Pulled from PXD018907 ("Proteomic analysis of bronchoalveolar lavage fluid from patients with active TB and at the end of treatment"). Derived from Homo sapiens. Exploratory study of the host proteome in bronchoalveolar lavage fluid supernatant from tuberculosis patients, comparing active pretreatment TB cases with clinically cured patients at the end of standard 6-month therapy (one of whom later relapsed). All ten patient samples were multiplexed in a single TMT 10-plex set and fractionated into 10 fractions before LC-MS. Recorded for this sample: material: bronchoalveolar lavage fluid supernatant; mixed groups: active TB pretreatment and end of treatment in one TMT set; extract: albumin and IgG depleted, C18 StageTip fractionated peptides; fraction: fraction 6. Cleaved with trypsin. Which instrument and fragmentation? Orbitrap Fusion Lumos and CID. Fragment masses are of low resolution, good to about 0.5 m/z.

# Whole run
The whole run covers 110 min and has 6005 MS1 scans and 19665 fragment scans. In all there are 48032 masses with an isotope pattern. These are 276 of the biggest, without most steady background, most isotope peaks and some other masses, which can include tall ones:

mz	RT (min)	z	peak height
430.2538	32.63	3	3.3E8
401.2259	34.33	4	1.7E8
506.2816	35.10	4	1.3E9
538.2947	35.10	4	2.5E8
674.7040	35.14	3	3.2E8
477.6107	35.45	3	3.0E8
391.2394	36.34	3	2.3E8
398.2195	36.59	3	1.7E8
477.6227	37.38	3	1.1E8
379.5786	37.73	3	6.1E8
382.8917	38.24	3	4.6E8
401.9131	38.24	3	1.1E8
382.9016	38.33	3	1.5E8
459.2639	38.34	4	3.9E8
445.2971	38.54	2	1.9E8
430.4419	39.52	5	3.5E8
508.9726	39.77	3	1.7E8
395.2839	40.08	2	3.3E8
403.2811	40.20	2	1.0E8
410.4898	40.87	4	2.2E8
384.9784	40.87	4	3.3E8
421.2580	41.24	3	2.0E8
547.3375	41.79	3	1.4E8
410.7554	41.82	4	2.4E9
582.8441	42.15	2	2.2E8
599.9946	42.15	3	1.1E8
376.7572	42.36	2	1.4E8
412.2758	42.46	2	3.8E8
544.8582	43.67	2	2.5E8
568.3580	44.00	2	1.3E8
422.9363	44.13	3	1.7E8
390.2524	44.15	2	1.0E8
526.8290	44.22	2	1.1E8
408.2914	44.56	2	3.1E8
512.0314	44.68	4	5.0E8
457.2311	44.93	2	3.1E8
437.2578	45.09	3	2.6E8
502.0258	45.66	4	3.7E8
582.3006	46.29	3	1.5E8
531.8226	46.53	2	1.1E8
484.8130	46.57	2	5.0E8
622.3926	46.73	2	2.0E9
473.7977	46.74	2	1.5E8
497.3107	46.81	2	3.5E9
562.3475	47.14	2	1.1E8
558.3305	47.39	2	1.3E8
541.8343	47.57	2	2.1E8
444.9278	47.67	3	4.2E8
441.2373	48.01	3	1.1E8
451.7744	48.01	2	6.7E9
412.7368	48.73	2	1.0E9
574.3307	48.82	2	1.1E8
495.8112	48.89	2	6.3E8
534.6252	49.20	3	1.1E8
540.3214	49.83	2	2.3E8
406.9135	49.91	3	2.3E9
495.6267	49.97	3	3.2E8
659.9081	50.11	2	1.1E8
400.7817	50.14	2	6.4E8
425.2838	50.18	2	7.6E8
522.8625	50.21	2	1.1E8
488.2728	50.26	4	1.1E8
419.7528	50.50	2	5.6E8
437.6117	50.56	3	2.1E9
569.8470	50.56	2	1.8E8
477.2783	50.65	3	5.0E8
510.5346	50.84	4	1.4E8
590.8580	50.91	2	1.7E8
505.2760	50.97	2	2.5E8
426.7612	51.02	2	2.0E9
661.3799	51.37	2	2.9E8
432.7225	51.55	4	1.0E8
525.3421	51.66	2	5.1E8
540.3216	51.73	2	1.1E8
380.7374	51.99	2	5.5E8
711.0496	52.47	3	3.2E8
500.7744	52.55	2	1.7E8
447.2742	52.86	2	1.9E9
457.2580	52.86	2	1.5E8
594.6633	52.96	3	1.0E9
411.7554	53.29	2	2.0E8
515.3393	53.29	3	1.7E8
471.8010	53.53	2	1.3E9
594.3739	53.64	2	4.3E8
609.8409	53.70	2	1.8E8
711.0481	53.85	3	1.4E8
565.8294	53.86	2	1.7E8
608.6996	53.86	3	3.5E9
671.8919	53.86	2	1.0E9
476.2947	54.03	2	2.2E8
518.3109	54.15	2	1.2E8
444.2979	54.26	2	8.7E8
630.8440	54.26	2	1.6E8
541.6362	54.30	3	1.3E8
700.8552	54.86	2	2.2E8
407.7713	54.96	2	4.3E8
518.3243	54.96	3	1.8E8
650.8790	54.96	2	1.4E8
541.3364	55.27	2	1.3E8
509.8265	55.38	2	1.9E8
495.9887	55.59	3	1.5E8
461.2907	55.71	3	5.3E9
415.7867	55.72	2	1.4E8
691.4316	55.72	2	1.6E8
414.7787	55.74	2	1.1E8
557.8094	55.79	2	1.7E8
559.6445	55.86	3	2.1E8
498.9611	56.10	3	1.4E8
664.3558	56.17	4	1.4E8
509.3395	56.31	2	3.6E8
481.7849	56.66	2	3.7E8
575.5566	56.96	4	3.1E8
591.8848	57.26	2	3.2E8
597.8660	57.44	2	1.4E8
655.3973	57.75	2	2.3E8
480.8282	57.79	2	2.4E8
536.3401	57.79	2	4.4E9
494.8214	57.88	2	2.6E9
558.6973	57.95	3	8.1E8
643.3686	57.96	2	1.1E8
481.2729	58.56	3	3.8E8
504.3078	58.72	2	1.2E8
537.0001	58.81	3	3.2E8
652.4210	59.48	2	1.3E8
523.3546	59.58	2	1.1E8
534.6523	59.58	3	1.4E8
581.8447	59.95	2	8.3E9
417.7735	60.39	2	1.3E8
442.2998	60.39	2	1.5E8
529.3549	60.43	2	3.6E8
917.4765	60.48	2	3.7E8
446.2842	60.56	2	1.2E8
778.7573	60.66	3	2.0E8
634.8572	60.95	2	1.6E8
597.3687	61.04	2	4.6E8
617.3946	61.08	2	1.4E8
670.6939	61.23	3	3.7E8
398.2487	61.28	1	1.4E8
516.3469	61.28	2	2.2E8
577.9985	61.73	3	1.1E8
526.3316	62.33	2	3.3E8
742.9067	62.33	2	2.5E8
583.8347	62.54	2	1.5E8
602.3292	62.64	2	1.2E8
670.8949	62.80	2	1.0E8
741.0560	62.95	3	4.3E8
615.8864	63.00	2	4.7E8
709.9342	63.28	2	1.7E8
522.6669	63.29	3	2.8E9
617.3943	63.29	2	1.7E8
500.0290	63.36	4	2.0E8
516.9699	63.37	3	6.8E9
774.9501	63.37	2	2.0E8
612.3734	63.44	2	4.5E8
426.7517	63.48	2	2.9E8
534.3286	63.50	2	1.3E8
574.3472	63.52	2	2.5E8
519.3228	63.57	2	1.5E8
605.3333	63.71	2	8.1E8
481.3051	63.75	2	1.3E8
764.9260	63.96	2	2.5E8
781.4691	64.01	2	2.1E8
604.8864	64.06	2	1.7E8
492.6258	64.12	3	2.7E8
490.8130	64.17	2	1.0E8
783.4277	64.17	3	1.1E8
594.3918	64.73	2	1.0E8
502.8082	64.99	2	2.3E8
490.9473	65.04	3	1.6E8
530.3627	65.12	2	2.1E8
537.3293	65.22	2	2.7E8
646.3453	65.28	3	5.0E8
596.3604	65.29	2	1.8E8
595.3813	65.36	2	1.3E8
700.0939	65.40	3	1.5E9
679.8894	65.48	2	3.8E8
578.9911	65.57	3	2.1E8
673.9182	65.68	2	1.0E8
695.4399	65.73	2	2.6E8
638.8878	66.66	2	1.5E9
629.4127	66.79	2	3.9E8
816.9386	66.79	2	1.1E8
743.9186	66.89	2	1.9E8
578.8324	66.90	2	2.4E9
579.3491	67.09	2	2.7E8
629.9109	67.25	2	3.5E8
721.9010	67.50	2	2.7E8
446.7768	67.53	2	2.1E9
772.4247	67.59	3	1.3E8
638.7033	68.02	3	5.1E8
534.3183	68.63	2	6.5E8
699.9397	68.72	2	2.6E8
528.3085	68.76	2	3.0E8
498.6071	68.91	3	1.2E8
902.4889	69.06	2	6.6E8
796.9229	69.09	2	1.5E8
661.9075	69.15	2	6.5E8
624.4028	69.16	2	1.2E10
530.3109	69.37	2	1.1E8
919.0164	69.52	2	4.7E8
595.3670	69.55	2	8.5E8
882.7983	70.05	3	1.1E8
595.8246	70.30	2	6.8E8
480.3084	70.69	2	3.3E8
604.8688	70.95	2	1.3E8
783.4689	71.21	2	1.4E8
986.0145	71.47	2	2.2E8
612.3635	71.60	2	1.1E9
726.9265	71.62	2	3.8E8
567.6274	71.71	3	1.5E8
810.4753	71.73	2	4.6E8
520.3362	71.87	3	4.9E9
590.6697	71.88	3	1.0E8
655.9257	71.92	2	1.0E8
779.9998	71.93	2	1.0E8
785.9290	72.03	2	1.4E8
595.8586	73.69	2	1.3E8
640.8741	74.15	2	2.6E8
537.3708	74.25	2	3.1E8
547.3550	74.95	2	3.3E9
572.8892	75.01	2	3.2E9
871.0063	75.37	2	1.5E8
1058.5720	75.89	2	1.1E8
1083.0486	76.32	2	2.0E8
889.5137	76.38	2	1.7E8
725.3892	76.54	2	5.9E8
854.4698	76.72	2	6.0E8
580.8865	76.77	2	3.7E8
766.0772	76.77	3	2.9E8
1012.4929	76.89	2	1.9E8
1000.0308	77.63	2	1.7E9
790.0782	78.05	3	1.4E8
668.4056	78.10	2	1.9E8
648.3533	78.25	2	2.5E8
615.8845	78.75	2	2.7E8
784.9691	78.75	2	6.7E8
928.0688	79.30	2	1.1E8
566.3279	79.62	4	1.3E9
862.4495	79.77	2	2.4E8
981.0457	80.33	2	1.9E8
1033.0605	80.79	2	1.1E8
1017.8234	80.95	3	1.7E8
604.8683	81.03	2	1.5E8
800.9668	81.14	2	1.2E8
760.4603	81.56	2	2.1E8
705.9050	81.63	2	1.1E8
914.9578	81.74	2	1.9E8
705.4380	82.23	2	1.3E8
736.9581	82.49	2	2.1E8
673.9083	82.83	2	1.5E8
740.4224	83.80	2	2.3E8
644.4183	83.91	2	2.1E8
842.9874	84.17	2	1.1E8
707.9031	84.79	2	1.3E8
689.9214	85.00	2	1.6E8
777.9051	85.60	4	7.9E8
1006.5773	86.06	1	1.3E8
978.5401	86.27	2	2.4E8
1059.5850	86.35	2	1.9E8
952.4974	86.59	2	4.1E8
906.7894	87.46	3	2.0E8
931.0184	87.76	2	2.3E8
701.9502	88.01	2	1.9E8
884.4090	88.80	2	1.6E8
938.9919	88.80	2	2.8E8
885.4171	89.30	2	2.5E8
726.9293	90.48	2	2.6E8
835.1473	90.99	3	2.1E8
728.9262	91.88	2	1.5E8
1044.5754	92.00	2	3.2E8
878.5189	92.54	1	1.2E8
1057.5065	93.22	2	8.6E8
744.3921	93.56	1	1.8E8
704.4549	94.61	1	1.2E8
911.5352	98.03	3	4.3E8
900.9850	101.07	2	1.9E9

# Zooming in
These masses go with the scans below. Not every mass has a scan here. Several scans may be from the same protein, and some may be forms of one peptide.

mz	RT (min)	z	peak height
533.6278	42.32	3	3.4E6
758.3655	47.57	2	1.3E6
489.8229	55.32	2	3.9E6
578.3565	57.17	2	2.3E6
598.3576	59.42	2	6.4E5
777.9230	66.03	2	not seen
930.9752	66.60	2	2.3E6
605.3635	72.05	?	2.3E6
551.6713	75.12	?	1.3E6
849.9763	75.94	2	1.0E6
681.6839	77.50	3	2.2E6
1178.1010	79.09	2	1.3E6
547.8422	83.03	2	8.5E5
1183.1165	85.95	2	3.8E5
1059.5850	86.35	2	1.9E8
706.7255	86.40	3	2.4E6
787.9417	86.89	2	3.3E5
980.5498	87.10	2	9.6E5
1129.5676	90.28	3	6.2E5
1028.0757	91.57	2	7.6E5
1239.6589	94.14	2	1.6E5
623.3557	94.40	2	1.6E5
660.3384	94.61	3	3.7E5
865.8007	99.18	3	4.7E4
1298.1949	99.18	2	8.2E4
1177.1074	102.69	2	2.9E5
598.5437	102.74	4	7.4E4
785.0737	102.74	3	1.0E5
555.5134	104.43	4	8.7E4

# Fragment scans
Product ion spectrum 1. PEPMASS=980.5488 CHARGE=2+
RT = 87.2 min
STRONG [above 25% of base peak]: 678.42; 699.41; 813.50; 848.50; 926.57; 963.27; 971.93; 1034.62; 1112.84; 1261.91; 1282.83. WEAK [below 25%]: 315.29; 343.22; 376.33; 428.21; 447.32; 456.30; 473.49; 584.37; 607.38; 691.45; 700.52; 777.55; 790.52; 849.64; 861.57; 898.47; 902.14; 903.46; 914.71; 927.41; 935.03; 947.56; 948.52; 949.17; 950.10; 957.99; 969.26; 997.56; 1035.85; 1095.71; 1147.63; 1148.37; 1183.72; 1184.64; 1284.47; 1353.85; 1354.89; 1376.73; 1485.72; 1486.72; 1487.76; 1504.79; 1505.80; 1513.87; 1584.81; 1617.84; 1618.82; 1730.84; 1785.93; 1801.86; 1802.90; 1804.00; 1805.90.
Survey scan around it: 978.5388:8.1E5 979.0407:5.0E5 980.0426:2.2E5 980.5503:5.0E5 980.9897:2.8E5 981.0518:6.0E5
Candidates, best first:
* (+229.16)-LLQDNIADAVAC(+57.02)AK(+229.16) (99%)
Peaks accounted for: 1112.84 is b8 | 848.50 is y6 | 699.41 is b4 | 1261.91 is y10 | 678.42 is y4 | 1034.62 is y8 | 926.57 is b6 | 1282.83 is b10 | 813.50 is b5 | 1617.84 is y13 | 607.38 is y3 | 777.55 is y5 | 1376.73 is y11 | 456.30 is b2 | 376.33 is y1 | 1504.79 is y12 | 1183.72 is b9 | 1584.81 is b13 | 584.37 is b3 | 343.22 is b1 | 1487.76 is y12-NH3 | 1353.85 is b11 | 997.56 is b7 | 1147.63 is y9 | 898.47 is a6 | 1513.87 is b12 | 700.52 is b4 isotope | 849.64 is y6 isotope | 1486.72 is y12-H2O | 447.32 is y2 | 1354.89 is b11 isotope | 927.41 is b6 isotope | 1618.82 is y13 isotope | 1184.64 is b9 isotope | 1505.80 is y12 isotope | 1095.71 is b8-NH3 | 315.29 is a1

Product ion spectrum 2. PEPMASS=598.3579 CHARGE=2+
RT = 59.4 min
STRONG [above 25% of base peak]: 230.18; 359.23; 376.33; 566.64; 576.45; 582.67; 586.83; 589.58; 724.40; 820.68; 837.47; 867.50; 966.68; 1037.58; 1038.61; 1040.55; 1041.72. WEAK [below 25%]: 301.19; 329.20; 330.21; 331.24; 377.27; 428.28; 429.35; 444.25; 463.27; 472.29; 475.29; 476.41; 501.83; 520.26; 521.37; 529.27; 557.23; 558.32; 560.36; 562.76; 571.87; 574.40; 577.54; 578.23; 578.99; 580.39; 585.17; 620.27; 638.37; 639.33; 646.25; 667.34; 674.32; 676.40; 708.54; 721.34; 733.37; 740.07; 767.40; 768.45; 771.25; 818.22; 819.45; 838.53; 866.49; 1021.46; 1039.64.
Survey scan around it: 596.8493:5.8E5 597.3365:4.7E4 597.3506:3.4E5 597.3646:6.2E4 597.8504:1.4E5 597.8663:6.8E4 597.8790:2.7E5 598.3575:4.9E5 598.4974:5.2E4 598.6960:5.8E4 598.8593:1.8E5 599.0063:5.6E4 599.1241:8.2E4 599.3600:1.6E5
Candidates, best first:
* (+229.16)-EIGFGSK(+229.16) (99%)
Peaks accounted for: 589.58 is prec-H2O^2+ | 724.40 is y5 | 837.47 is y6 | 359.23 is b1 | 376.33 is y1 | 520.26 is y3 | 472.29 is b2 | 819.45 is y6-H2O | 529.27 is b3 | 676.40 is b4 | 331.24 is a1 | 838.53 is y6 isotope | 667.34 is y4 | 444.25 is a2 | 733.37 is b5 | 463.27 is y2 | 521.37 is y3 isotope

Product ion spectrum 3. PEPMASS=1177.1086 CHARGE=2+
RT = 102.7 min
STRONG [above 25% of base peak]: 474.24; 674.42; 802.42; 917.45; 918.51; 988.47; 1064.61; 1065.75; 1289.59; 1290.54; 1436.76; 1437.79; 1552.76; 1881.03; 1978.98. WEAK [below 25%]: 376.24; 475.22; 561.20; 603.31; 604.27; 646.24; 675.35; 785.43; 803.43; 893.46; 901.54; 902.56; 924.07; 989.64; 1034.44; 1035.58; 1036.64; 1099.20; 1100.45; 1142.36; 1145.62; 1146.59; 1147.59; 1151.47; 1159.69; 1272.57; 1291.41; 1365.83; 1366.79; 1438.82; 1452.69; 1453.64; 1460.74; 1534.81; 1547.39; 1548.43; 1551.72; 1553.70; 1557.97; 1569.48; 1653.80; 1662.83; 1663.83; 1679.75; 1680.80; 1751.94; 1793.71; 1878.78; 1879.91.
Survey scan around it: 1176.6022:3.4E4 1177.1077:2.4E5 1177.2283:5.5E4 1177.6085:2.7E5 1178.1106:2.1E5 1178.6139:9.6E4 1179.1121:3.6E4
Candidates, best first:
* (+229.16)-EDSLQDAWDYVQAQVK(+229.16) (99%)
Peaks accounted for: 917.45 is b6 | 918.51 is b6 isotope | 1064.61 is y7 | 1436.76 is y10 | 1289.59 is b9 | 802.42 is b5 or y5 | 674.42 is y4 | 474.24 is b2 | 988.47 is b7 | 1551.72 is b11 or y11 | 1879.91 is y14 | 989.64 is b7 isotope | 901.54 is y6 | 376.24 is y1 | 1365.83 is y9 | 1679.75 is b12 or y12 | 1452.69 is b10 | 603.31 is y3 | 785.43 is b5-NH3 or y5-NH3 | 902.56 is y6 isotope | 675.35 is y4 isotope | 561.20 is b3 | 1272.57 is b9-NH3 | 646.24 is a4 | 604.27 is y3 isotope | 1878.78 is b14

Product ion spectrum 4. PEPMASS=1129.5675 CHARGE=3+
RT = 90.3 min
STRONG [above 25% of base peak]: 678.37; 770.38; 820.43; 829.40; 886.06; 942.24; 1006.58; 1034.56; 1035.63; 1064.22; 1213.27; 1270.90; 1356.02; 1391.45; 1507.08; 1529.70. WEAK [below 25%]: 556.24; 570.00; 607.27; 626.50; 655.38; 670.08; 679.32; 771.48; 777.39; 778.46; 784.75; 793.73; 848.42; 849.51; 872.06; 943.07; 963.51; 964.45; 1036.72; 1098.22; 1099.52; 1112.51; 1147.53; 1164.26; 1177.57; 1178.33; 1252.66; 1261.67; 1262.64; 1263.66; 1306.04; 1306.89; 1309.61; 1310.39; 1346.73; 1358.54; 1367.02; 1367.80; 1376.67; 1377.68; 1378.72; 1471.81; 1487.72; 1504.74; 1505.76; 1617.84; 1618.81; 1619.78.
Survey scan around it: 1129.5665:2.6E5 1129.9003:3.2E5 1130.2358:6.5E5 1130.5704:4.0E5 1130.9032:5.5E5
Relative to scan 1, the neutral mass is about 1426.60 Da heavier. The peaks in common include scan 1's y5, y6, y8, y9, y10, y11, y12 and y13.
Candidates, best first:
* (+229.16)-TPGAVN(+0.98)AC(+57.02)HLSC(+57.02)SALLQDNIADAVAC(+57.02)AK(+229.16) (95%)
Peaks accounted for: 1034.56 is y8 | 678.37 is y4 | 942.24 is b16^2+ | 1035.63 is y8 isotope | 770.38 is b6 | 848.42 is y6 | 1177.57 is b20^2+ | 963.51 is y7 | 1261.67 is y10 | 1262.64 is y10 isotope | 1376.67 is y11 | 1504.74 is y12 | 679.32 is y4 isotope | 849.51 is y6 isotope | 777.39 is y5 | 655.38 is b5 | 1617.84 is y13 | 1309.61 is y22^2+ | 607.27 is y3 | 964.45 is y7 isotope | 771.48 is b6 isotope | 626.50 is b10^2+ | 570.00 is b9^2+ | 1487.72 is y12-NH3 | 556.24 is b4 | 1147.53 is y9 | 670.08 is b11^2+ | 778.46 is y5 isotope | 1367.02 is y23^2+

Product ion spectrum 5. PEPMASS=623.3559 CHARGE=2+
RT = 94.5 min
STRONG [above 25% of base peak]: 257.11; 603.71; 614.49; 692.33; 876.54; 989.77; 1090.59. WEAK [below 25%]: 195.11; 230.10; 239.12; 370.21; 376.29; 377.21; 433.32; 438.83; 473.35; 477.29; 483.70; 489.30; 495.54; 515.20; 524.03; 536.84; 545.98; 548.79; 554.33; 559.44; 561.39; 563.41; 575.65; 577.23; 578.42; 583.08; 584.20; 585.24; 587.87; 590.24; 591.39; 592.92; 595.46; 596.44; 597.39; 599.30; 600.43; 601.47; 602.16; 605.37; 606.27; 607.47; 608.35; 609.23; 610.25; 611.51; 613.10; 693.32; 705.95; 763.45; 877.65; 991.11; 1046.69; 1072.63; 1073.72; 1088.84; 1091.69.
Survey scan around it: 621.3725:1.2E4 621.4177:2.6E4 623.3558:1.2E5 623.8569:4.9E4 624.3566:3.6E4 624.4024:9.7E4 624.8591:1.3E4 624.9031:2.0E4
Candidates, best first:
* (+229.16)-FSLDALITH (99%)
Peaks accounted for: 989.77 is b7 | 614.49 is prec-H2O^2+ | 876.54 is b6 | 1090.59 is b8 | 692.33 is b4 | 257.11 is y2 | 763.45 is b5 | 554.33 is y5 | 1091.69 is b8 isotope | 1072.63 is b8-H2O | 239.12 is y2-H2O | 877.65 is b6 isotope | 559.44 is b3-H2O | 370.21 is y3 | 577.23 is b3 | 693.32 is b4 isotope | 1073.72 is b8-H2O isotope | 377.21 is b1

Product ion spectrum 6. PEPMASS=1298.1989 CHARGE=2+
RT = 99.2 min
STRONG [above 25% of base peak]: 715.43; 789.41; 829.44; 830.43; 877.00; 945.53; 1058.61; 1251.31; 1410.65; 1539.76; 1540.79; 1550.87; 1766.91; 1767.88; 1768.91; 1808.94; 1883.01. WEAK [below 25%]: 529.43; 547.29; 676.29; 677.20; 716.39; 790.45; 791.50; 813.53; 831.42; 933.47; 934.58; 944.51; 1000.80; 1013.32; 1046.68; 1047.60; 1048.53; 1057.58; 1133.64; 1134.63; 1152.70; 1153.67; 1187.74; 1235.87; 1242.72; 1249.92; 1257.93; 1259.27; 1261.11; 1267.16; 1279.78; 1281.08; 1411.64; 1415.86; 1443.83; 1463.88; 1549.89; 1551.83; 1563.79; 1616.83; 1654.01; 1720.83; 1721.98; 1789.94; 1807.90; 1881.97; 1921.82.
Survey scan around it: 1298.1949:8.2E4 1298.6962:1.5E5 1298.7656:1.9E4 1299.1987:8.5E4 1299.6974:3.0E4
Candidates, best first:
* (+229.16)-GGGAGFISGLSYLELDNPAGNK(+229.16) (99%)
Peaks accounted for: 829.44 is y6 | 715.43 is y5 | 1766.91 is b16 | 789.41 is b7 | 716.39 is y5 isotope | 676.29 is b6 | 1057.58 is y8 | 1046.68 is b10 | 790.45 is b7 isotope | 547.29 is y3 | 933.47 is b9 | 1789.94 is y15-NH3 | 1133.64 is b11 | 944.51 is y7 | 1549.89 is y12

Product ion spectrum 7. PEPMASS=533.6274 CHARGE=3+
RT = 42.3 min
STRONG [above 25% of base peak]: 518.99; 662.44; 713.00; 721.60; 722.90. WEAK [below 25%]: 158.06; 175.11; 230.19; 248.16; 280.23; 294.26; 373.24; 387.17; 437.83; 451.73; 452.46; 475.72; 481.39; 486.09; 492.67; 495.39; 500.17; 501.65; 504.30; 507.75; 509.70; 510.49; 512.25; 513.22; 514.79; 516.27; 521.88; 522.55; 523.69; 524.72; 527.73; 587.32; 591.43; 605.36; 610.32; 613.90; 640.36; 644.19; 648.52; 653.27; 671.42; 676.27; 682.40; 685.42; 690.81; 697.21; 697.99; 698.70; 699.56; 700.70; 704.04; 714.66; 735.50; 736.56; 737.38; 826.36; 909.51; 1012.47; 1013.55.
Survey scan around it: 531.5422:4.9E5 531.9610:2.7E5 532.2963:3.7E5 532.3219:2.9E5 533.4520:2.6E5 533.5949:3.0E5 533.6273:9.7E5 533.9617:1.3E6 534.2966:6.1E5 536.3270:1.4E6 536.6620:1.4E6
Candidates, best first:
* (+229.16)-K(+229.16)WESGYNTR (99%)
Peaks accounted for: 662.44 is b7^2+ | 713.00 is b8^2+ | 451.73 is b3^2+ | 527.73 is prec-H2O^3+ | 605.36 is b6^2+ | 697.21 is y6 | 523.69 is b5^2+ | 294.26 is b1^2+ | 704.04 is b8-H2O^2+ | 495.39 is b4^2+ | 1012.47 is y8 | 373.24 is y3-NH3 | 826.36 is y7 | 610.32 is y5 | 175.11 is y1 | 1013.55 is y8 isotope

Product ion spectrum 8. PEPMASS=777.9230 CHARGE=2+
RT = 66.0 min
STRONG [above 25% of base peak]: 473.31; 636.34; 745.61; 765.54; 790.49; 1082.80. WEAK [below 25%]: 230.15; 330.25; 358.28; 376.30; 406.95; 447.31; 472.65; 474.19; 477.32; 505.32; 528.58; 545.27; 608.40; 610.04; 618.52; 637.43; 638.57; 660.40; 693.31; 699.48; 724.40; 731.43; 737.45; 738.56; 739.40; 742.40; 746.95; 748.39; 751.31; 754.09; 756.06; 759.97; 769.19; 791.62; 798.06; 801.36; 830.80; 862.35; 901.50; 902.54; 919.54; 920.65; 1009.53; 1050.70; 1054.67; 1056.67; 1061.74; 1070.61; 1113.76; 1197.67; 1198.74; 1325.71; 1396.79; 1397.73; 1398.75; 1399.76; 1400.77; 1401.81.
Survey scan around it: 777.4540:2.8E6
Candidates, best first:
* (+229.16)-QFMEPGYPK(+229.16) (99%)
Peaks accounted for: 765.54 is b4 | 790.49 is y5 | 473.31 is y2 | 636.34 is b3 or y3 | 769.19 is prec-H2O^2+ | 1197.67 is y8 | 358.28 is b1 | 737.45 is a4 | 505.32 is b2 | 919.54 is y6 | 1050.70 is y7 | 791.62 is y5 isotope | 901.50 is b6-H2O or y6-H2O | 376.30 is y1 | 474.19 is y2 isotope | 330.25 is a1 | 1198.74 is y8 isotope | 608.40 is a3 | 477.32 is a2 | 748.39 is b4-NH3 | 862.35 is b5 | 920.65 is y6 isotope

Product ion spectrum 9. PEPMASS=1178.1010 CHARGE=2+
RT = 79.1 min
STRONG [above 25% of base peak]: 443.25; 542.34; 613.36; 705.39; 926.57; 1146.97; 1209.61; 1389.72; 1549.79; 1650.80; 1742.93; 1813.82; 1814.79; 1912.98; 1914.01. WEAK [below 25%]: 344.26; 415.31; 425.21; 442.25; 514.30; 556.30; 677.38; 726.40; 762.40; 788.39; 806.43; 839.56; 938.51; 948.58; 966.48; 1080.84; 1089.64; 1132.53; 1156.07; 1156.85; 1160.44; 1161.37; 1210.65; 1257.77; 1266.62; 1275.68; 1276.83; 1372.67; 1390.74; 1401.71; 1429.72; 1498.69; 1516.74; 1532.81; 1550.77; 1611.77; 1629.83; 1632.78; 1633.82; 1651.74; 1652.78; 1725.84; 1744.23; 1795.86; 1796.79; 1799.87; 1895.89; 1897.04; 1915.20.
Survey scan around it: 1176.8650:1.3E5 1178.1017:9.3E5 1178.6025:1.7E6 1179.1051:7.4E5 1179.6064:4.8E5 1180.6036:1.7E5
Candidates, best first:
* (+229.16)-NVVYTC(+57.02)NEGYSLIGNPVAR (99%)
Peaks accounted for: 1813.82 is y16 | 1650.80 is y15 | 542.34 is b3 | 1912.98 is y17 | 1549.79 is y14 | 443.25 is b2 | 705.39 is b4 | 1742.93 is b13 | 613.36 is y6 | 1814.79 is y16 isotope | 926.57 is y9 | 1209.61 is b8 | 1389.72 is y13 | 1429.72 is b10 | 806.43 is b5 | 415.31 is a2 | 1629.83 is b12 | 442.25 is y4 | 726.40 is y7 | 1275.68 is y12 | 1651.74 is y15 isotope | 344.26 is b1 | 1516.74 is b11 | 839.56 is y8 | 1611.77 is b12-H2O | 966.48 is b6 | 1089.64 is y10 | 1266.62 is b9 | 1550.77 is y14 isotope | 677.38 is a4 | 1257.77 is y12-H2O | 1796.79 is y16-NH3 | 1799.87 is b14 | 1532.81 is y14-NH3 | 514.30 is a3 | 1795.86 is y16-H2O | 1401.71 is a10 | 1632.78 is y15-H2O | 1210.65 is b8 isotope | 1725.84 is b13-NH3 | 1390.74 is y13 isotope | 1498.69 is b11-H2O | 1372.67 is y13-NH3 | 948.58 is b6-H2O | 788.39 is b5-H2O | 938.51 is a6 | 556.30 is y5 | 1276.83 is y12 isotope

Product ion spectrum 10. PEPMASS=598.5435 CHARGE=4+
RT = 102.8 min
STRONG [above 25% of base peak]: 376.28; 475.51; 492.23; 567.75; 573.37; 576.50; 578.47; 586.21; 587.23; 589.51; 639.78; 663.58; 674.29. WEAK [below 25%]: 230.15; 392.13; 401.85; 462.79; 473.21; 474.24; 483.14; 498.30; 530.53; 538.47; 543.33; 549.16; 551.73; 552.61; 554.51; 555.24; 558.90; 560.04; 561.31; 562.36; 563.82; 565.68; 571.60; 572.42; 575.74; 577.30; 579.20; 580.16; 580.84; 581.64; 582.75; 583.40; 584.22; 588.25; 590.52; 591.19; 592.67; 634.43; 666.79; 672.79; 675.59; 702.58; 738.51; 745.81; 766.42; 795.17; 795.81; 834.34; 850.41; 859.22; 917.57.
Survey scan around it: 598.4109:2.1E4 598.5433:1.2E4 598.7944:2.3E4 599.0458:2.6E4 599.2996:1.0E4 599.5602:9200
Relative to scan 3, the neutral mass is about 37.94 Da heavier. The peaks in common include that scan's b3, b6 and y1.
Candidates, best first:
* (+229.16)-EDSLQDAWDYVQAQVK(+229.16) with a calcium ion in place of two protons (+37.947 Da); the site is not settled (90%)
Peaks accounted for: 475.51 is y2 | 376.28 is y1 | 674.29 is b4 or y4 | 795.81 is y11^2+ or b11^2+ | 745.81 is b10^2+ | 561.31 is b3 | 702.58 is y9^2+ | 917.57 is b6 | 543.33 is b3-H2O

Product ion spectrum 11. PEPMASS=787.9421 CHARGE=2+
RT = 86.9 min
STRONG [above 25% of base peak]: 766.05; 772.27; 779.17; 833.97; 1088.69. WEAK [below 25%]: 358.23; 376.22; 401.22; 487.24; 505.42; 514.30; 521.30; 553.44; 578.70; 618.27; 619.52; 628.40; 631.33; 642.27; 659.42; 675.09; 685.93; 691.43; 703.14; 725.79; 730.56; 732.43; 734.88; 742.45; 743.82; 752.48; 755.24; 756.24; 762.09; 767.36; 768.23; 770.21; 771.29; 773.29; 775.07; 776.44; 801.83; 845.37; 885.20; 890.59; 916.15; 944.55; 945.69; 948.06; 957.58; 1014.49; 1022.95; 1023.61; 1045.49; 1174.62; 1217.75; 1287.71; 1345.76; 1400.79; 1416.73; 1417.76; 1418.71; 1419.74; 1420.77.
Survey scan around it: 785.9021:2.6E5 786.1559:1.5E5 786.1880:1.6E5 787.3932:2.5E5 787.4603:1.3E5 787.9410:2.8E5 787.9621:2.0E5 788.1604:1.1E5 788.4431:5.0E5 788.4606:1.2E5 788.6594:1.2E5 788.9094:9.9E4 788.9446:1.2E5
Candidates, best first:
* (+229.16)-QEMGGIVTELIR (99%)
Peaks accounted for: 779.17 is prec-H2O^2+ | 1088.69 is y10 | 1217.75 is y11 | 957.58 is y9 | 845.37 is b6 | 944.55 is b7 | 487.24 is b2 | 1174.62 is b9 | 1400.79 is b11 | 1287.71 is b10 | 732.43 is b5 | 1045.49 is b8 | 358.23 is b1 | 618.27 is b3 | 945.69 is b7 isotope | 730.56 is y6 | 631.33 is y5 | 401.22 is y3

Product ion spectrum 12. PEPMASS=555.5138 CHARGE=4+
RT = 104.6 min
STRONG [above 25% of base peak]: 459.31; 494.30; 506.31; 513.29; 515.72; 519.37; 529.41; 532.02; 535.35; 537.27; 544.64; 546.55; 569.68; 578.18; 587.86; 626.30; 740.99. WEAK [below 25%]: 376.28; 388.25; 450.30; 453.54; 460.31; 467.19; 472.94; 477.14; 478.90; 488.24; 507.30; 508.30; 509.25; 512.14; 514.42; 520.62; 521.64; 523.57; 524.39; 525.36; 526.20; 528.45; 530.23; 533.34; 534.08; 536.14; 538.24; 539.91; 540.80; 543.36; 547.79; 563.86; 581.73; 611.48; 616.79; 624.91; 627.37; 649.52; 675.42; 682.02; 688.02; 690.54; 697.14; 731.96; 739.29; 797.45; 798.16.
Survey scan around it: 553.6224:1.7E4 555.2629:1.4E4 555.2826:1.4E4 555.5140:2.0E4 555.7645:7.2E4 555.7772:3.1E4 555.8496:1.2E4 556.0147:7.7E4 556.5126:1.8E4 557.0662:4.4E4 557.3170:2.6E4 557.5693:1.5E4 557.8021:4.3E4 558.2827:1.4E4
Candidates, best first:
* (+229.16)-GPELLTM(+15.99)WFGESEANVR with a calcium ion in place of two protons (+37.947 Da); the site is not settled (85%)
Peaks accounted for: 740.99 is y12^2+ | 626.30 is b4 | 513.29 is b3 | 459.31 is y4 | 797.45 is y13^2+ | 690.54 is y11^2+ | 675.42 is y6 | 616.79 is y10^2+ | 514.42 is b3 isotope | 627.37 is b4 isotope | 739.29 is b5 | 450.30 is y8^2+ | 388.25 is y3

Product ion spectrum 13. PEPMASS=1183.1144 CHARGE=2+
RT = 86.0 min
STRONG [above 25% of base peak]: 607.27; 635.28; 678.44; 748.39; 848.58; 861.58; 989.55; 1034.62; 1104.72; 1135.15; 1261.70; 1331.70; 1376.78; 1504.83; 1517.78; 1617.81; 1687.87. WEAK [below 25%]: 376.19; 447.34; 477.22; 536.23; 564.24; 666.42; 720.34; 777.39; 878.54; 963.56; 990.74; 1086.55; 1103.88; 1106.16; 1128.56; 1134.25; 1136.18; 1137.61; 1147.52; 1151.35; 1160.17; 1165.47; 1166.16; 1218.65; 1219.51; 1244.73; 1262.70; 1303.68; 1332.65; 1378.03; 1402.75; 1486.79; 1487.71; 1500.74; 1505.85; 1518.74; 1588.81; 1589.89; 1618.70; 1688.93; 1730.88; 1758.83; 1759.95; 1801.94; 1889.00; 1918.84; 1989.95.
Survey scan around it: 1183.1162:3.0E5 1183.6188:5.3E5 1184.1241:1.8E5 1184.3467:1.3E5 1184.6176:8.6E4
Relative to scan 1, this peptide measures about 405.13 Da heavier. Shared peaks include that scan's y5, y6, y8, y9, y10, y11, y12 and y13. Shifted by that mass: that scan's b1 to 748.39 (b5 here), b2 to 861.58 (b6 here), b3 to 989.55 (b7 here), b4 to 1104.72 (b8 here), b5 to 1218.65 (b9 here).
Candidates, best first:
* (+229.16)-SC(+57.02)SALLQDNIADAVAC(+57.02)AK(+229.16) (99%)
Peaks accounted for: 848.58 is y6 | 1104.72 is b8 | 1517.78 is b12 | 1261.70 is y10 | 748.39 is b5 | 678.44 is y4 | 861.58 is b6 | 1034.62 is y8 | 1687.87 is b14 | 1617.81 is y13 | 635.28 is b4 | 1504.83 is y12 | 1376.78 is y11 | 1331.70 is b10 | 989.55 is b7 | 607.27 is y3 | 1218.65 is b9 | 963.56 is y7 | 1588.81 is b13 | 1402.75 is b11 | 1262.70 is y10 isotope | 777.39 is y5 | 1758.83 is b15 | 1147.52 is y9 | 1487.71 is y12-NH3 | 1518.74 is b12 isotope | 1730.88 is y14 | 564.24 is b3 | 447.34 is y2 | 720.34 is a5 | 1219.51 is b9 isotope | 1500.74 is b12-NH3 | 1618.70 is y13 isotope | 376.19 is y1 | 1918.84 is b16 | 1332.65 is b10 isotope | 1989.95 is b17 | 536.23 is a3 | 1589.89 is b13 isotope | 1303.68 is a10 | 1801.94 is y15 | 1244.73 is y10-NH3 | 1688.93 is b14 isotope | 477.22 is b2 | 990.74 is b7 isotope | 1505.85 is y12 isotope | 1759.95 is b15 isotope | 1889.00 is y16 | 1086.55 is b8-H2O | 1486.79 is y12-H2O

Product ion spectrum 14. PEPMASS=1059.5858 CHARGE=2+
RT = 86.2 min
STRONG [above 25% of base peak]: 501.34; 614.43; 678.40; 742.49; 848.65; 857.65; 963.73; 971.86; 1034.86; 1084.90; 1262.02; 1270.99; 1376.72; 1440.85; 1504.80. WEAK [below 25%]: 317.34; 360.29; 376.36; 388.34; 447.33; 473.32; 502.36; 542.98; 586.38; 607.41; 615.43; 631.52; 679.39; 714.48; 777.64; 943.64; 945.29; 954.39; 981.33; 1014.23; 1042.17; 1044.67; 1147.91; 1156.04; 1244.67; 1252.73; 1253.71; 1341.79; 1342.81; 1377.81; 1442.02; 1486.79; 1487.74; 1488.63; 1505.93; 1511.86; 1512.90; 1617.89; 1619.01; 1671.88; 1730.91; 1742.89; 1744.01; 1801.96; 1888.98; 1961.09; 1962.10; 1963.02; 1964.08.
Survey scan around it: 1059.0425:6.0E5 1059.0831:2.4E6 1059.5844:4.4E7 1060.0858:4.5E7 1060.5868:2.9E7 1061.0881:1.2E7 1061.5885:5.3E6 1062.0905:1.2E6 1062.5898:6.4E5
Compared with scan 1, the neutral mass is about 158.07 Da heavier. Shared peaks include that scan's y5, y6, y8, y9, y10, y11, y12 and y13. Shifted by that mass: that scan's b1 to 501.34 (b3 here), b2 to 614.43 (b4 here), b3 to 742.49 (b5 here), b4 to 857.65 (b6 here), b5 to 971.86 (b7 here).
Candidates, best first:
* (+229.16)-SALLQDNIADAVAC(+57.02)AK(+229.16) (99%)
Peaks accounted for: 848.65 is y6 | 857.65 is b6 | 1270.99 is b10 | 1262.02 is y10 | 1034.86 is y8 | 678.40 is y4 | 971.86 is b7 | 501.34 is b3 | 1084.90 is b8 | 614.43 is b4 | 963.73 is y7 | 1440.85 is b12 | 1376.72 is y11 | 1504.80 is y12 | 742.49 is b5 | 607.41 is y3 | 1156.04 is b9 | 1617.89 is y13 | 1341.79 is b11 | 777.64 is y5 | 388.34 is b2 | 1511.86 is b13 | 1147.91 is y9 | 1487.74 is y12-NH3 | 376.36 is y1 | 447.33 is y2 | 1377.81 is y11 isotope | 1442.02 is b12 isotope | 1730.91 is y14 | 473.32 is a3 | 679.39 is y4 isotope | 1619.01 is y13 isotope | 1253.71 is b10-NH3 | 1671.88 is b14 | 1505.93 is y12 isotope | 1742.89 is b15 | 1244.67 is y10-NH3 | 1342.81 is b11 isotope | 317.34 is b1 | 1801.96 is y15 | 360.29 is a2 | 1512.90 is b13 isotope | 631.52 is y10^2+ | 615.43 is b4 isotope | 1744.01 is b15 isotope | 1488.63 is y12-NH3 isotope | 1486.79 is y12-H2O | 714.48 is a5 | 586.38 is a4 | 502.36 is b3 isotope | 1252.73 is b10-H2O | 943.64 is a7

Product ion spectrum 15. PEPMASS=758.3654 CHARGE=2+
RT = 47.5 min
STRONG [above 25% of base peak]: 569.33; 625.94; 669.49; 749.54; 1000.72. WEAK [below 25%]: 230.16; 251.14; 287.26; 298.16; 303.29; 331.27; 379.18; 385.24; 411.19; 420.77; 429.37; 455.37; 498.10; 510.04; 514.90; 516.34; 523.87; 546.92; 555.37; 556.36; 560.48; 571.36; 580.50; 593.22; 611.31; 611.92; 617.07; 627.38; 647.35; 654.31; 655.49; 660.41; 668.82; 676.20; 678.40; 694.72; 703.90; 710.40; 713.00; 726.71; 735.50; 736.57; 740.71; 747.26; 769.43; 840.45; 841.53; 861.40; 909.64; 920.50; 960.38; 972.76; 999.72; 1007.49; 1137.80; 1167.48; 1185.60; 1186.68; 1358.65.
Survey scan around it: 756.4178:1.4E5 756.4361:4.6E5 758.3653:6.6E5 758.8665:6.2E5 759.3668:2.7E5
Candidates, best first:
* (+229.16)-TPGAVNAC(+57.02)HLSC(+57.02) (99%)
Peaks accounted for: 569.33 is b9^2+ | 625.94 is b10^2+ | 669.49 is b11^2+ | 1000.72 is b8 | 749.54 is prec-H2O^2+ | 660.41 is b11-H2O^2+ | 1185.60 is y11 | 655.49 is b5 | 840.45 is b7 | 331.27 is b1 | 516.34 is y4 | 1137.80 is b9 | 861.40 is y7 | 676.20 is y5 | 769.43 is b6 | 1186.68 is y11 isotope | 303.29 is a1 | 960.38 is y8 | 841.53 is b7 isotope | 747.26 is y6

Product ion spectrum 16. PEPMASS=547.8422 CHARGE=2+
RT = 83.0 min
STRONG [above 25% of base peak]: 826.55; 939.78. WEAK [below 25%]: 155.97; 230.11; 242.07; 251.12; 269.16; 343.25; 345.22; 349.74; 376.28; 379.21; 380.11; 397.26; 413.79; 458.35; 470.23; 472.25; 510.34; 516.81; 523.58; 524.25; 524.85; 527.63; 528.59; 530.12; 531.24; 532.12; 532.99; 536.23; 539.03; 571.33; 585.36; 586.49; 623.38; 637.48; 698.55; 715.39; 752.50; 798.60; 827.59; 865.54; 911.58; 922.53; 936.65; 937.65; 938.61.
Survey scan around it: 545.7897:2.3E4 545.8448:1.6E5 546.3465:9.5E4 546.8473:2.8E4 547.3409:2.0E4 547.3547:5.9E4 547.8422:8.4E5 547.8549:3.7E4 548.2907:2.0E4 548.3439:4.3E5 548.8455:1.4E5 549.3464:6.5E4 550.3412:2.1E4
Candidates, best first:
* (+229.16)-LEILQIH (99%)
Peaks accounted for: 939.78 is b6 | 826.55 is b5 | 539.03 is prec-H2O^2+ | 698.55 is b4 | 585.36 is b3 | 269.16 is y2 | 155.97 is y1 | 827.59 is b5 isotope | 472.25 is b2 | 251.12 is y2-H2O | 798.60 is a5 | 623.38 is y5 | 911.58 is a6 | 397.26 is y3 | 510.34 is y4 | 380.11 is y3-NH3 | 586.49 is b3 isotope

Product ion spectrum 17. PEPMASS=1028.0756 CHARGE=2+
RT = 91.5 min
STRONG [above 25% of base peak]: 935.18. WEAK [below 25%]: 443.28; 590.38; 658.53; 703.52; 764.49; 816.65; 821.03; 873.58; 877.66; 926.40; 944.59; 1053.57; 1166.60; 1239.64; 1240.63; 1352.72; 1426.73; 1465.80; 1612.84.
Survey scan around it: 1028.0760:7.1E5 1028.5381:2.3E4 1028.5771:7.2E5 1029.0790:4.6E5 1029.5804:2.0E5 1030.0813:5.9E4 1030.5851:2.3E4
Candidates, best first:
* (+229.16)-NVFIIGATNRPDIIDPA (99%)
Peaks accounted for: 935.18 is b15^2+ | 764.49 is b12^2+ | 877.66 is b14^2+ | 703.52 is b4 | 816.65 is b5 | 1239.64 is y12 | 590.38 is b3 | 821.03 is b13^2+ | 1352.72 is y13 | 443.28 is b2 | 1465.80 is y14 | 873.58 is b6 | 1240.63 is y12 isotope | 944.59 is b7

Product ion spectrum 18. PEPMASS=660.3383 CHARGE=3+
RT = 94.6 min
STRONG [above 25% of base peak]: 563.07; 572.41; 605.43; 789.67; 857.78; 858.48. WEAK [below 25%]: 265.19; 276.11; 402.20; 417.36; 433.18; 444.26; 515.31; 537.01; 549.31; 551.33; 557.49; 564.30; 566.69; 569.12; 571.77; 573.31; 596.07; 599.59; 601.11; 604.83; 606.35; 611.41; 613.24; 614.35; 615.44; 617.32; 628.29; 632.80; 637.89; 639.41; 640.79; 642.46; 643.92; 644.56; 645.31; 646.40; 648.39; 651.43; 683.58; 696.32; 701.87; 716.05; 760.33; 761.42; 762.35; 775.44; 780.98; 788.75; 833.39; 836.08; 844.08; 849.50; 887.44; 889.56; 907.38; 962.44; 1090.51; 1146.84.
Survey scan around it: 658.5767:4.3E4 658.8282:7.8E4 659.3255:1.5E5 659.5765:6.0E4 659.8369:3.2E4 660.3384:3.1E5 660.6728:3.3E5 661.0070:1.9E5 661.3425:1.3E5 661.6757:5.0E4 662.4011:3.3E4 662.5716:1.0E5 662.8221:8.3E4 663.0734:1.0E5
Candidates, best first:
* (+229.16)-VDAVFQQEHFFHVF (99%)
Peaks accounted for: 572.41 is b12^3+ | 789.67 is b11^2+ | 605.43 is b13^3+ | 857.78 is b12^2+ | 716.05 is b10^2+ | 614.35 is b4 | 642.46 is b9^2+ | 761.42 is b5 | 833.39 is y6 | 889.56 is b6 | 265.19 is y2 | 615.44 is b4 isotope | 417.36 is y6^2+ | 549.31 is y4 | 696.32 is y5 | 444.26 is b2 | 515.31 is b3 | 762.35 is b5 isotope

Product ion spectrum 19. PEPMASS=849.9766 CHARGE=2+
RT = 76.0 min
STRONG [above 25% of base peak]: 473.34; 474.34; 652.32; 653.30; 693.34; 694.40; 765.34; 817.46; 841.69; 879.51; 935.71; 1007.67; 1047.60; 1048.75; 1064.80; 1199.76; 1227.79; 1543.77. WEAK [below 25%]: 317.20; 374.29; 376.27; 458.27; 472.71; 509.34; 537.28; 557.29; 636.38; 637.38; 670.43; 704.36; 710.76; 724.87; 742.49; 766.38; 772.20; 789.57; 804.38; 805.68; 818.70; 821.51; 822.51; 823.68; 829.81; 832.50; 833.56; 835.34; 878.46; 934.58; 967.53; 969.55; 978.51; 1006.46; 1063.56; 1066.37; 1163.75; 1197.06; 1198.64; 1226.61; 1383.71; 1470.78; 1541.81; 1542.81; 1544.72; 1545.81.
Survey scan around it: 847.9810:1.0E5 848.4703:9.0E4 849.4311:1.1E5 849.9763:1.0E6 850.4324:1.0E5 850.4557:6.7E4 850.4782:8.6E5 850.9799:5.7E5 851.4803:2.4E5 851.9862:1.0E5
Candidates, best first:
* (+229.16)-SGYDILQGYPK(+229.16) (99%)
Peaks accounted for: 473.34 is y2 | 652.32 is b4 | 653.30 is b4 isotope | 693.34 is y4 | 765.34 is b5 | 1047.60 is y7 | 1006.46 is b7 | 1226.61 is b9 | 878.46 is b6 | 821.51 is y5 | 804.38 is y5-NH3 | 934.58 is y6 | 376.27 is y1 | 1063.56 is b8 | 1198.64 is a9 | 636.38 is y3 | 537.28 is b3 | 509.34 is a3 | 317.20 is b1 | 374.29 is b2 | 978.51 is a7

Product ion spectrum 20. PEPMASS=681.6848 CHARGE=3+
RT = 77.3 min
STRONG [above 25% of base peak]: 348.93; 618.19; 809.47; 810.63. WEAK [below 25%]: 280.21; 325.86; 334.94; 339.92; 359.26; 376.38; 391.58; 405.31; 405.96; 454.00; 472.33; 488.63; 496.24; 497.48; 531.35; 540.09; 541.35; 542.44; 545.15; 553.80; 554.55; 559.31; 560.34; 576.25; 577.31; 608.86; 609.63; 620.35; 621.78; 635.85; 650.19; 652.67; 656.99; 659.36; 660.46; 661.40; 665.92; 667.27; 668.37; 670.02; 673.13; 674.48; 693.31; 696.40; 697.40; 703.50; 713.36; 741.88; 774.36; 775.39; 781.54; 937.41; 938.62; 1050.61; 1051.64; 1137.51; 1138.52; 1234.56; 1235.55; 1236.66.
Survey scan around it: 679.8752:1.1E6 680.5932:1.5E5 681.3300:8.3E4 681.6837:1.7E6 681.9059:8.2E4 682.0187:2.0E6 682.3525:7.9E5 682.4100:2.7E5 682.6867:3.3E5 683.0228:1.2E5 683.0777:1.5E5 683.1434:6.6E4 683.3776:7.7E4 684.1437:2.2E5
Candidates, best first:
* (+229.16)-ELSHLPSLYDYSAYR (99%)
Peaks accounted for: 618.19 is y10^2+ | 809.47 is b5 | 348.93 is b4^2+ | 810.63 is b5 isotope | 696.40 is b4 | 1234.56 is y10 | 405.31 is b5^2+ | 559.31 is b3 | 937.41 is y7 | 659.36 is y5 | 774.36 is y6 | 697.40 is b4 isotope | 339.92 is b4-H2O^2+ | 497.48 is b7^2+ | 775.39 is y6 isotope | 1050.61 is y8 | 541.35 is b3-H2O | 1051.64 is y8 isotope | 472.33 is b2 | 531.35 is a3 | 1137.51 is y9 | 553.80 is b8^2+ | 496.24 is y4 | 359.26 is b1 | 674.48 is y11^2+ | 542.44 is b3-H2O isotope

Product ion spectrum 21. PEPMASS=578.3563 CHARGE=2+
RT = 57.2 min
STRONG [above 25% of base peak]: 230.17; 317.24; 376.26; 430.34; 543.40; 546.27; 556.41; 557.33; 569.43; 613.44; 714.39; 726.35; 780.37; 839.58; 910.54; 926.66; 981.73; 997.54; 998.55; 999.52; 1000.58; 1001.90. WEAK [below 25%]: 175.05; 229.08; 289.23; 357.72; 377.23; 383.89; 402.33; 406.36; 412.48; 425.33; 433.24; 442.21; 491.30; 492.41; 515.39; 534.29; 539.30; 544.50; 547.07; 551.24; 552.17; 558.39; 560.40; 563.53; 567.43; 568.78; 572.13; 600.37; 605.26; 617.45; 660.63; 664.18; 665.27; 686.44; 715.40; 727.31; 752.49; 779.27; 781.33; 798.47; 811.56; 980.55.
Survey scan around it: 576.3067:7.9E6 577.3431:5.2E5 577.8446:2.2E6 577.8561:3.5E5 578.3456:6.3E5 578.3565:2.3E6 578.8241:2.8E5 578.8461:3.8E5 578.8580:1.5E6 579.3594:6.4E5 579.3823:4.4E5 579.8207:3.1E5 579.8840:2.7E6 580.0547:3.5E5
Against scan 9, the neutral mass is about 1199.49 Da lighter. Shared peaks include that scan's y4, y5, y6, y7 and y8. Shifted by that mass: scan 9's b11 to 317.24 (b1 here), b12 to 430.34 (b2 here), b13 to 543.40 (b3 here), b14 to 600.37 (b4 here).
Candidates, best first:
* (+229.16)-SLIGNPVAR (99%)
Peaks accounted for: 714.39 is b5 | 569.43 is prec-H2O^2+ | 556.41 is y5 | 981.73 is b8 | 543.40 is b3 | 613.44 is y6 | 839.58 is y8 | 726.35 is y7 | 317.24 is b1 | 430.34 is b2 | 910.54 is b7 | 557.33 is y5 isotope | 442.21 is y4 | 600.37 is b4 | 715.40 is b5 isotope | 175.05 is y1 | 425.33 is y4-NH3 | 515.39 is a3 | 289.23 is a1 | 402.33 is a2 | 539.30 is y5-NH3 | 686.44 is a5 | 412.48 is b2-H2O | 544.50 is b3 isotope | 229.08 is y2-NH3 | 811.56 is b6 | 727.31 is y7 isotope

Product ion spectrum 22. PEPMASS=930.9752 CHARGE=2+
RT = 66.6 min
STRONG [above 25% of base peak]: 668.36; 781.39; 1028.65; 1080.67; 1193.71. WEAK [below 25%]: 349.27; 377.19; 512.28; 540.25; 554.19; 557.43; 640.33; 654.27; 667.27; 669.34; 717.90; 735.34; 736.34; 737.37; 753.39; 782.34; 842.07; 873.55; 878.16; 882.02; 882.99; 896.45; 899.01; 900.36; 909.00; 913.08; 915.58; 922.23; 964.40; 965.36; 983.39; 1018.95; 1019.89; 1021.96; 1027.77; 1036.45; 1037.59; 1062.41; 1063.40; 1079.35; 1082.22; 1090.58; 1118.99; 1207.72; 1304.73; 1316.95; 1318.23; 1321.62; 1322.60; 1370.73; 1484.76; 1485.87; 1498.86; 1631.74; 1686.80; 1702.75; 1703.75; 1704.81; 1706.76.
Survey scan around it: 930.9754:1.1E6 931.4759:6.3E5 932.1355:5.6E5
Candidates, best first:
* (+229.16)-FYQLPSNQYQSTR (99%)
Peaks accounted for: 1080.67 is y9 | 668.36 is b3 | 781.39 is b4 | 1193.71 is y10 | 1484.76 is y12 | 922.23 is prec-H2O^2+ | 540.25 is b2 | 1321.62 is y11 | 377.19 is b1 | 753.39 is a4 | 1207.72 is b8 | 782.34 is y6 | 1063.40 is y9-NH3 | 512.28 is a2 | 1498.86 is b10 | 640.33 is a3 | 983.39 is y8 | 1322.60 is y11 isotope | 669.34 is b3 isotope | 349.27 is a1 | 1370.73 is b9 | 1686.80 is b12 | 896.45 is y7 | 1485.87 is y12 isotope | 654.27 is y5

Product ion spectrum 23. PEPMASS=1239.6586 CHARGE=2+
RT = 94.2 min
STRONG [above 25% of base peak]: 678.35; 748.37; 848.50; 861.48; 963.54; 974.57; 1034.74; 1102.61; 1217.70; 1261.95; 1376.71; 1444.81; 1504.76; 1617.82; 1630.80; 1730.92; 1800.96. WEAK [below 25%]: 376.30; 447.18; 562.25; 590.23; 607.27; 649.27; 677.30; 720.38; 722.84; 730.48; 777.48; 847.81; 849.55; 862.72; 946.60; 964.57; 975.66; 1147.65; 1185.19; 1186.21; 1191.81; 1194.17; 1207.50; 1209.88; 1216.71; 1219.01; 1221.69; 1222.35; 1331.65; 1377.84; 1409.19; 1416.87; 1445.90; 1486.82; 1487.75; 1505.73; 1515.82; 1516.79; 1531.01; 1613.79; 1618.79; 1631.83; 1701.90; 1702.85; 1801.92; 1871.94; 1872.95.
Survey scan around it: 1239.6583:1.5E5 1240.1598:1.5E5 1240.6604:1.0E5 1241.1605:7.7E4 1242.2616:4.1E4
Against scan 13, this peptide measures about 113.09 Da heavier. Shared peaks include scan 13's y6, y7, y8, y9, y11, y12, y13 and y14. Moved by the same mass: scan 13's b2 to 590.23 (b3 here), b3 to 677.30 (b4 here), b4 to 748.37 (b5 here), b5 to 861.48 (b6 here), b6 to 974.57 (b7 here).
Candidates, best first:
* (+229.16)-LSC(+57.02)SALLQDNIADAVAC(+57.02)AK(+229.16) (99%)
Peaks accounted for: 1217.70 is b9 | 848.50 is y6 | 1630.80 is b13 | 861.48 is b6 | 974.57 is b7 | 678.35 is y4 | 1034.74 is y8 | 1617.82 is y13 | 1444.81 is b11 | 1504.76 is y12 | 748.37 is b5 | 1800.96 is b15 | 1376.71 is y11 | 1102.61 is b8 | 963.54 is y7 | 1730.92 is y14 | 1331.65 is b10 | 1487.75 is y12-NH3 | 1515.82 is b12 | 607.27 is y3 | 1631.83 is b13 isotope | 1701.90 is b14 | 677.30 is b4 | 1871.94 is b16 | 1147.65 is y9 | 777.48 is y5 | 849.55 is y6 isotope | 720.38 is a5 | 1377.84 is y11 isotope | 1505.73 is y12 isotope | 590.23 is b3 | 447.18 is y2 | 1618.79 is y13 isotope | 975.66 is b7 isotope | 1445.90 is b11 isotope | 376.30 is y1 | 1613.79 is b13-NH3 | 1486.82 is y12-H2O | 562.25 is a3 | 964.57 is y7 isotope | 649.27 is a4 | 1702.85 is b14 isotope | 1516.79 is b12 isotope | 1872.95 is b16 isotope | 946.60 is a7 | 730.48 is b5-H2O | 1416.87 is a11

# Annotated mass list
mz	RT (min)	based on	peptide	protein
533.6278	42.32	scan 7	(+229.16)-K(+229.16)WESGYNTR	LYZ
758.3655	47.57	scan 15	(+229.16)-TPGAVNAC(+57.02)HLSC(+57.02)	LYZ
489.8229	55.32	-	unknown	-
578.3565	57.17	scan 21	(+229.16)-SLIGNPVAR	C7
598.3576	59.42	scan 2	(+229.16)-EIGFGSK(+229.16)	PARK7 (or a close relative)
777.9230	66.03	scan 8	(+229.16)-QFMEPGYPK(+229.16)	MMP8
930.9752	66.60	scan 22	(+229.16)-FYQLPSNQYQSTR	MMP8
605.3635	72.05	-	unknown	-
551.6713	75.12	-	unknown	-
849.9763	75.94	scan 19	(+229.16)-SGYDILQGYPK(+229.16)	MMP8
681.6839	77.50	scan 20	(+229.16)-ELSHLPSLYDYSAYR	C7
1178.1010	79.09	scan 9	(+229.16)-NVVYTC(+57.02)NEGYSLIGNPVAR	C7
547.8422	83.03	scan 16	(+229.16)-LEILQIH	VCP
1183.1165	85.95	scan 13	(+229.16)-SC(+57.02)SALLQDNIADAVAC(+57.02)AK(+229.16)	LYZ
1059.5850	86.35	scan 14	(+229.16)-SALLQDNIADAVAC(+57.02)AK(+229.16)	LYZ
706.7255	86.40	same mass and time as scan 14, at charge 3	(+229.16)-SALLQDNIADAVAC(+57.02)AK(+229.16)	LYZ
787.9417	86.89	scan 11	(+229.16)-QEMGGIVTELIR	CD82
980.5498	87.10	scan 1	(+229.16)-LLQDNIADAVAC(+57.02)AK(+229.16)	LYZ
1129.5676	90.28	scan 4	(+229.16)-TPGAVN(+0.98)AC(+57.02)HLSC(+57.02)SALLQDNIADAVAC(+57.02)AK(+229.16)	LYZ
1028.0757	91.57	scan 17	(+229.16)-NVFIIGATNRPDIIDPA	VCP
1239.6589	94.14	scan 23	(+229.16)-LSC(+57.02)SALLQDNIADAVAC(+57.02)AK(+229.16)	LYZ
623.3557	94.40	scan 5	(+229.16)-FSLDALITH	ADH1B (or a close relative)
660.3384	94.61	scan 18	(+229.16)-VDAVFQQEHFFHVF	MMP8
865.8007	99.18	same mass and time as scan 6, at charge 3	(+229.16)-GGGAGFISGLSYLELDNPAGNK(+229.16)	C7
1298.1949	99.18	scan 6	(+229.16)-GGGAGFISGLSYLELDNPAGNK(+229.16)	C7
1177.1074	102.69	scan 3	(+229.16)-EDSLQDAWDYVQAQVK(+229.16)	CD82
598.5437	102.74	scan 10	(+229.16)-EDSLQDAWDYVQAQVK(+229.16) with a calcium ion in place of two protons (+37.947 Da) (unlocalised)	CD82
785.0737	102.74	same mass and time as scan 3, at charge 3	(+229.16)-EDSLQDAWDYVQAQVK(+229.16)	CD82
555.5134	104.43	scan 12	(+229.16)-GPELLTM(+15.99)WFGESEANVR + a calcium ion in place of two protons (+37.947 Da) (site open)	VCP

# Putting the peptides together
- Scans 1, 4, 7, 13, 14, 15 and 23: 7 peptides of Lysozyme C (LYZ, P61626). These scans cover residues 51-59 and 88-115 of its 148 residues.
- Scans 3, 10 and 11: 2 peptides of CD82 antigen (CD82, P27701). These scans cover residues 115-126 and 133-148 of its 267 residues.
- Scans 6, 9, 20 and 21: 4 peptides of Complement component C7 (C7, P10643). These scans cover residues 279-293, 379-400 and 594-612 of its 843 residues.
- Scans 8, 18, 19 and 22: 4 peptides of Neutrophil collagenase (MMP8, P22894). These scans cover residues 40-52, 353-363, 403-411 and 424-437 of its 467 residues.
- Scans 12, 16 and 17: 3 peptides of Transitional endoplasmic reticulum ATPase (VCP, P55072). These scans cover residues 378-384, 544-560 and 616-632 of its 806 residues.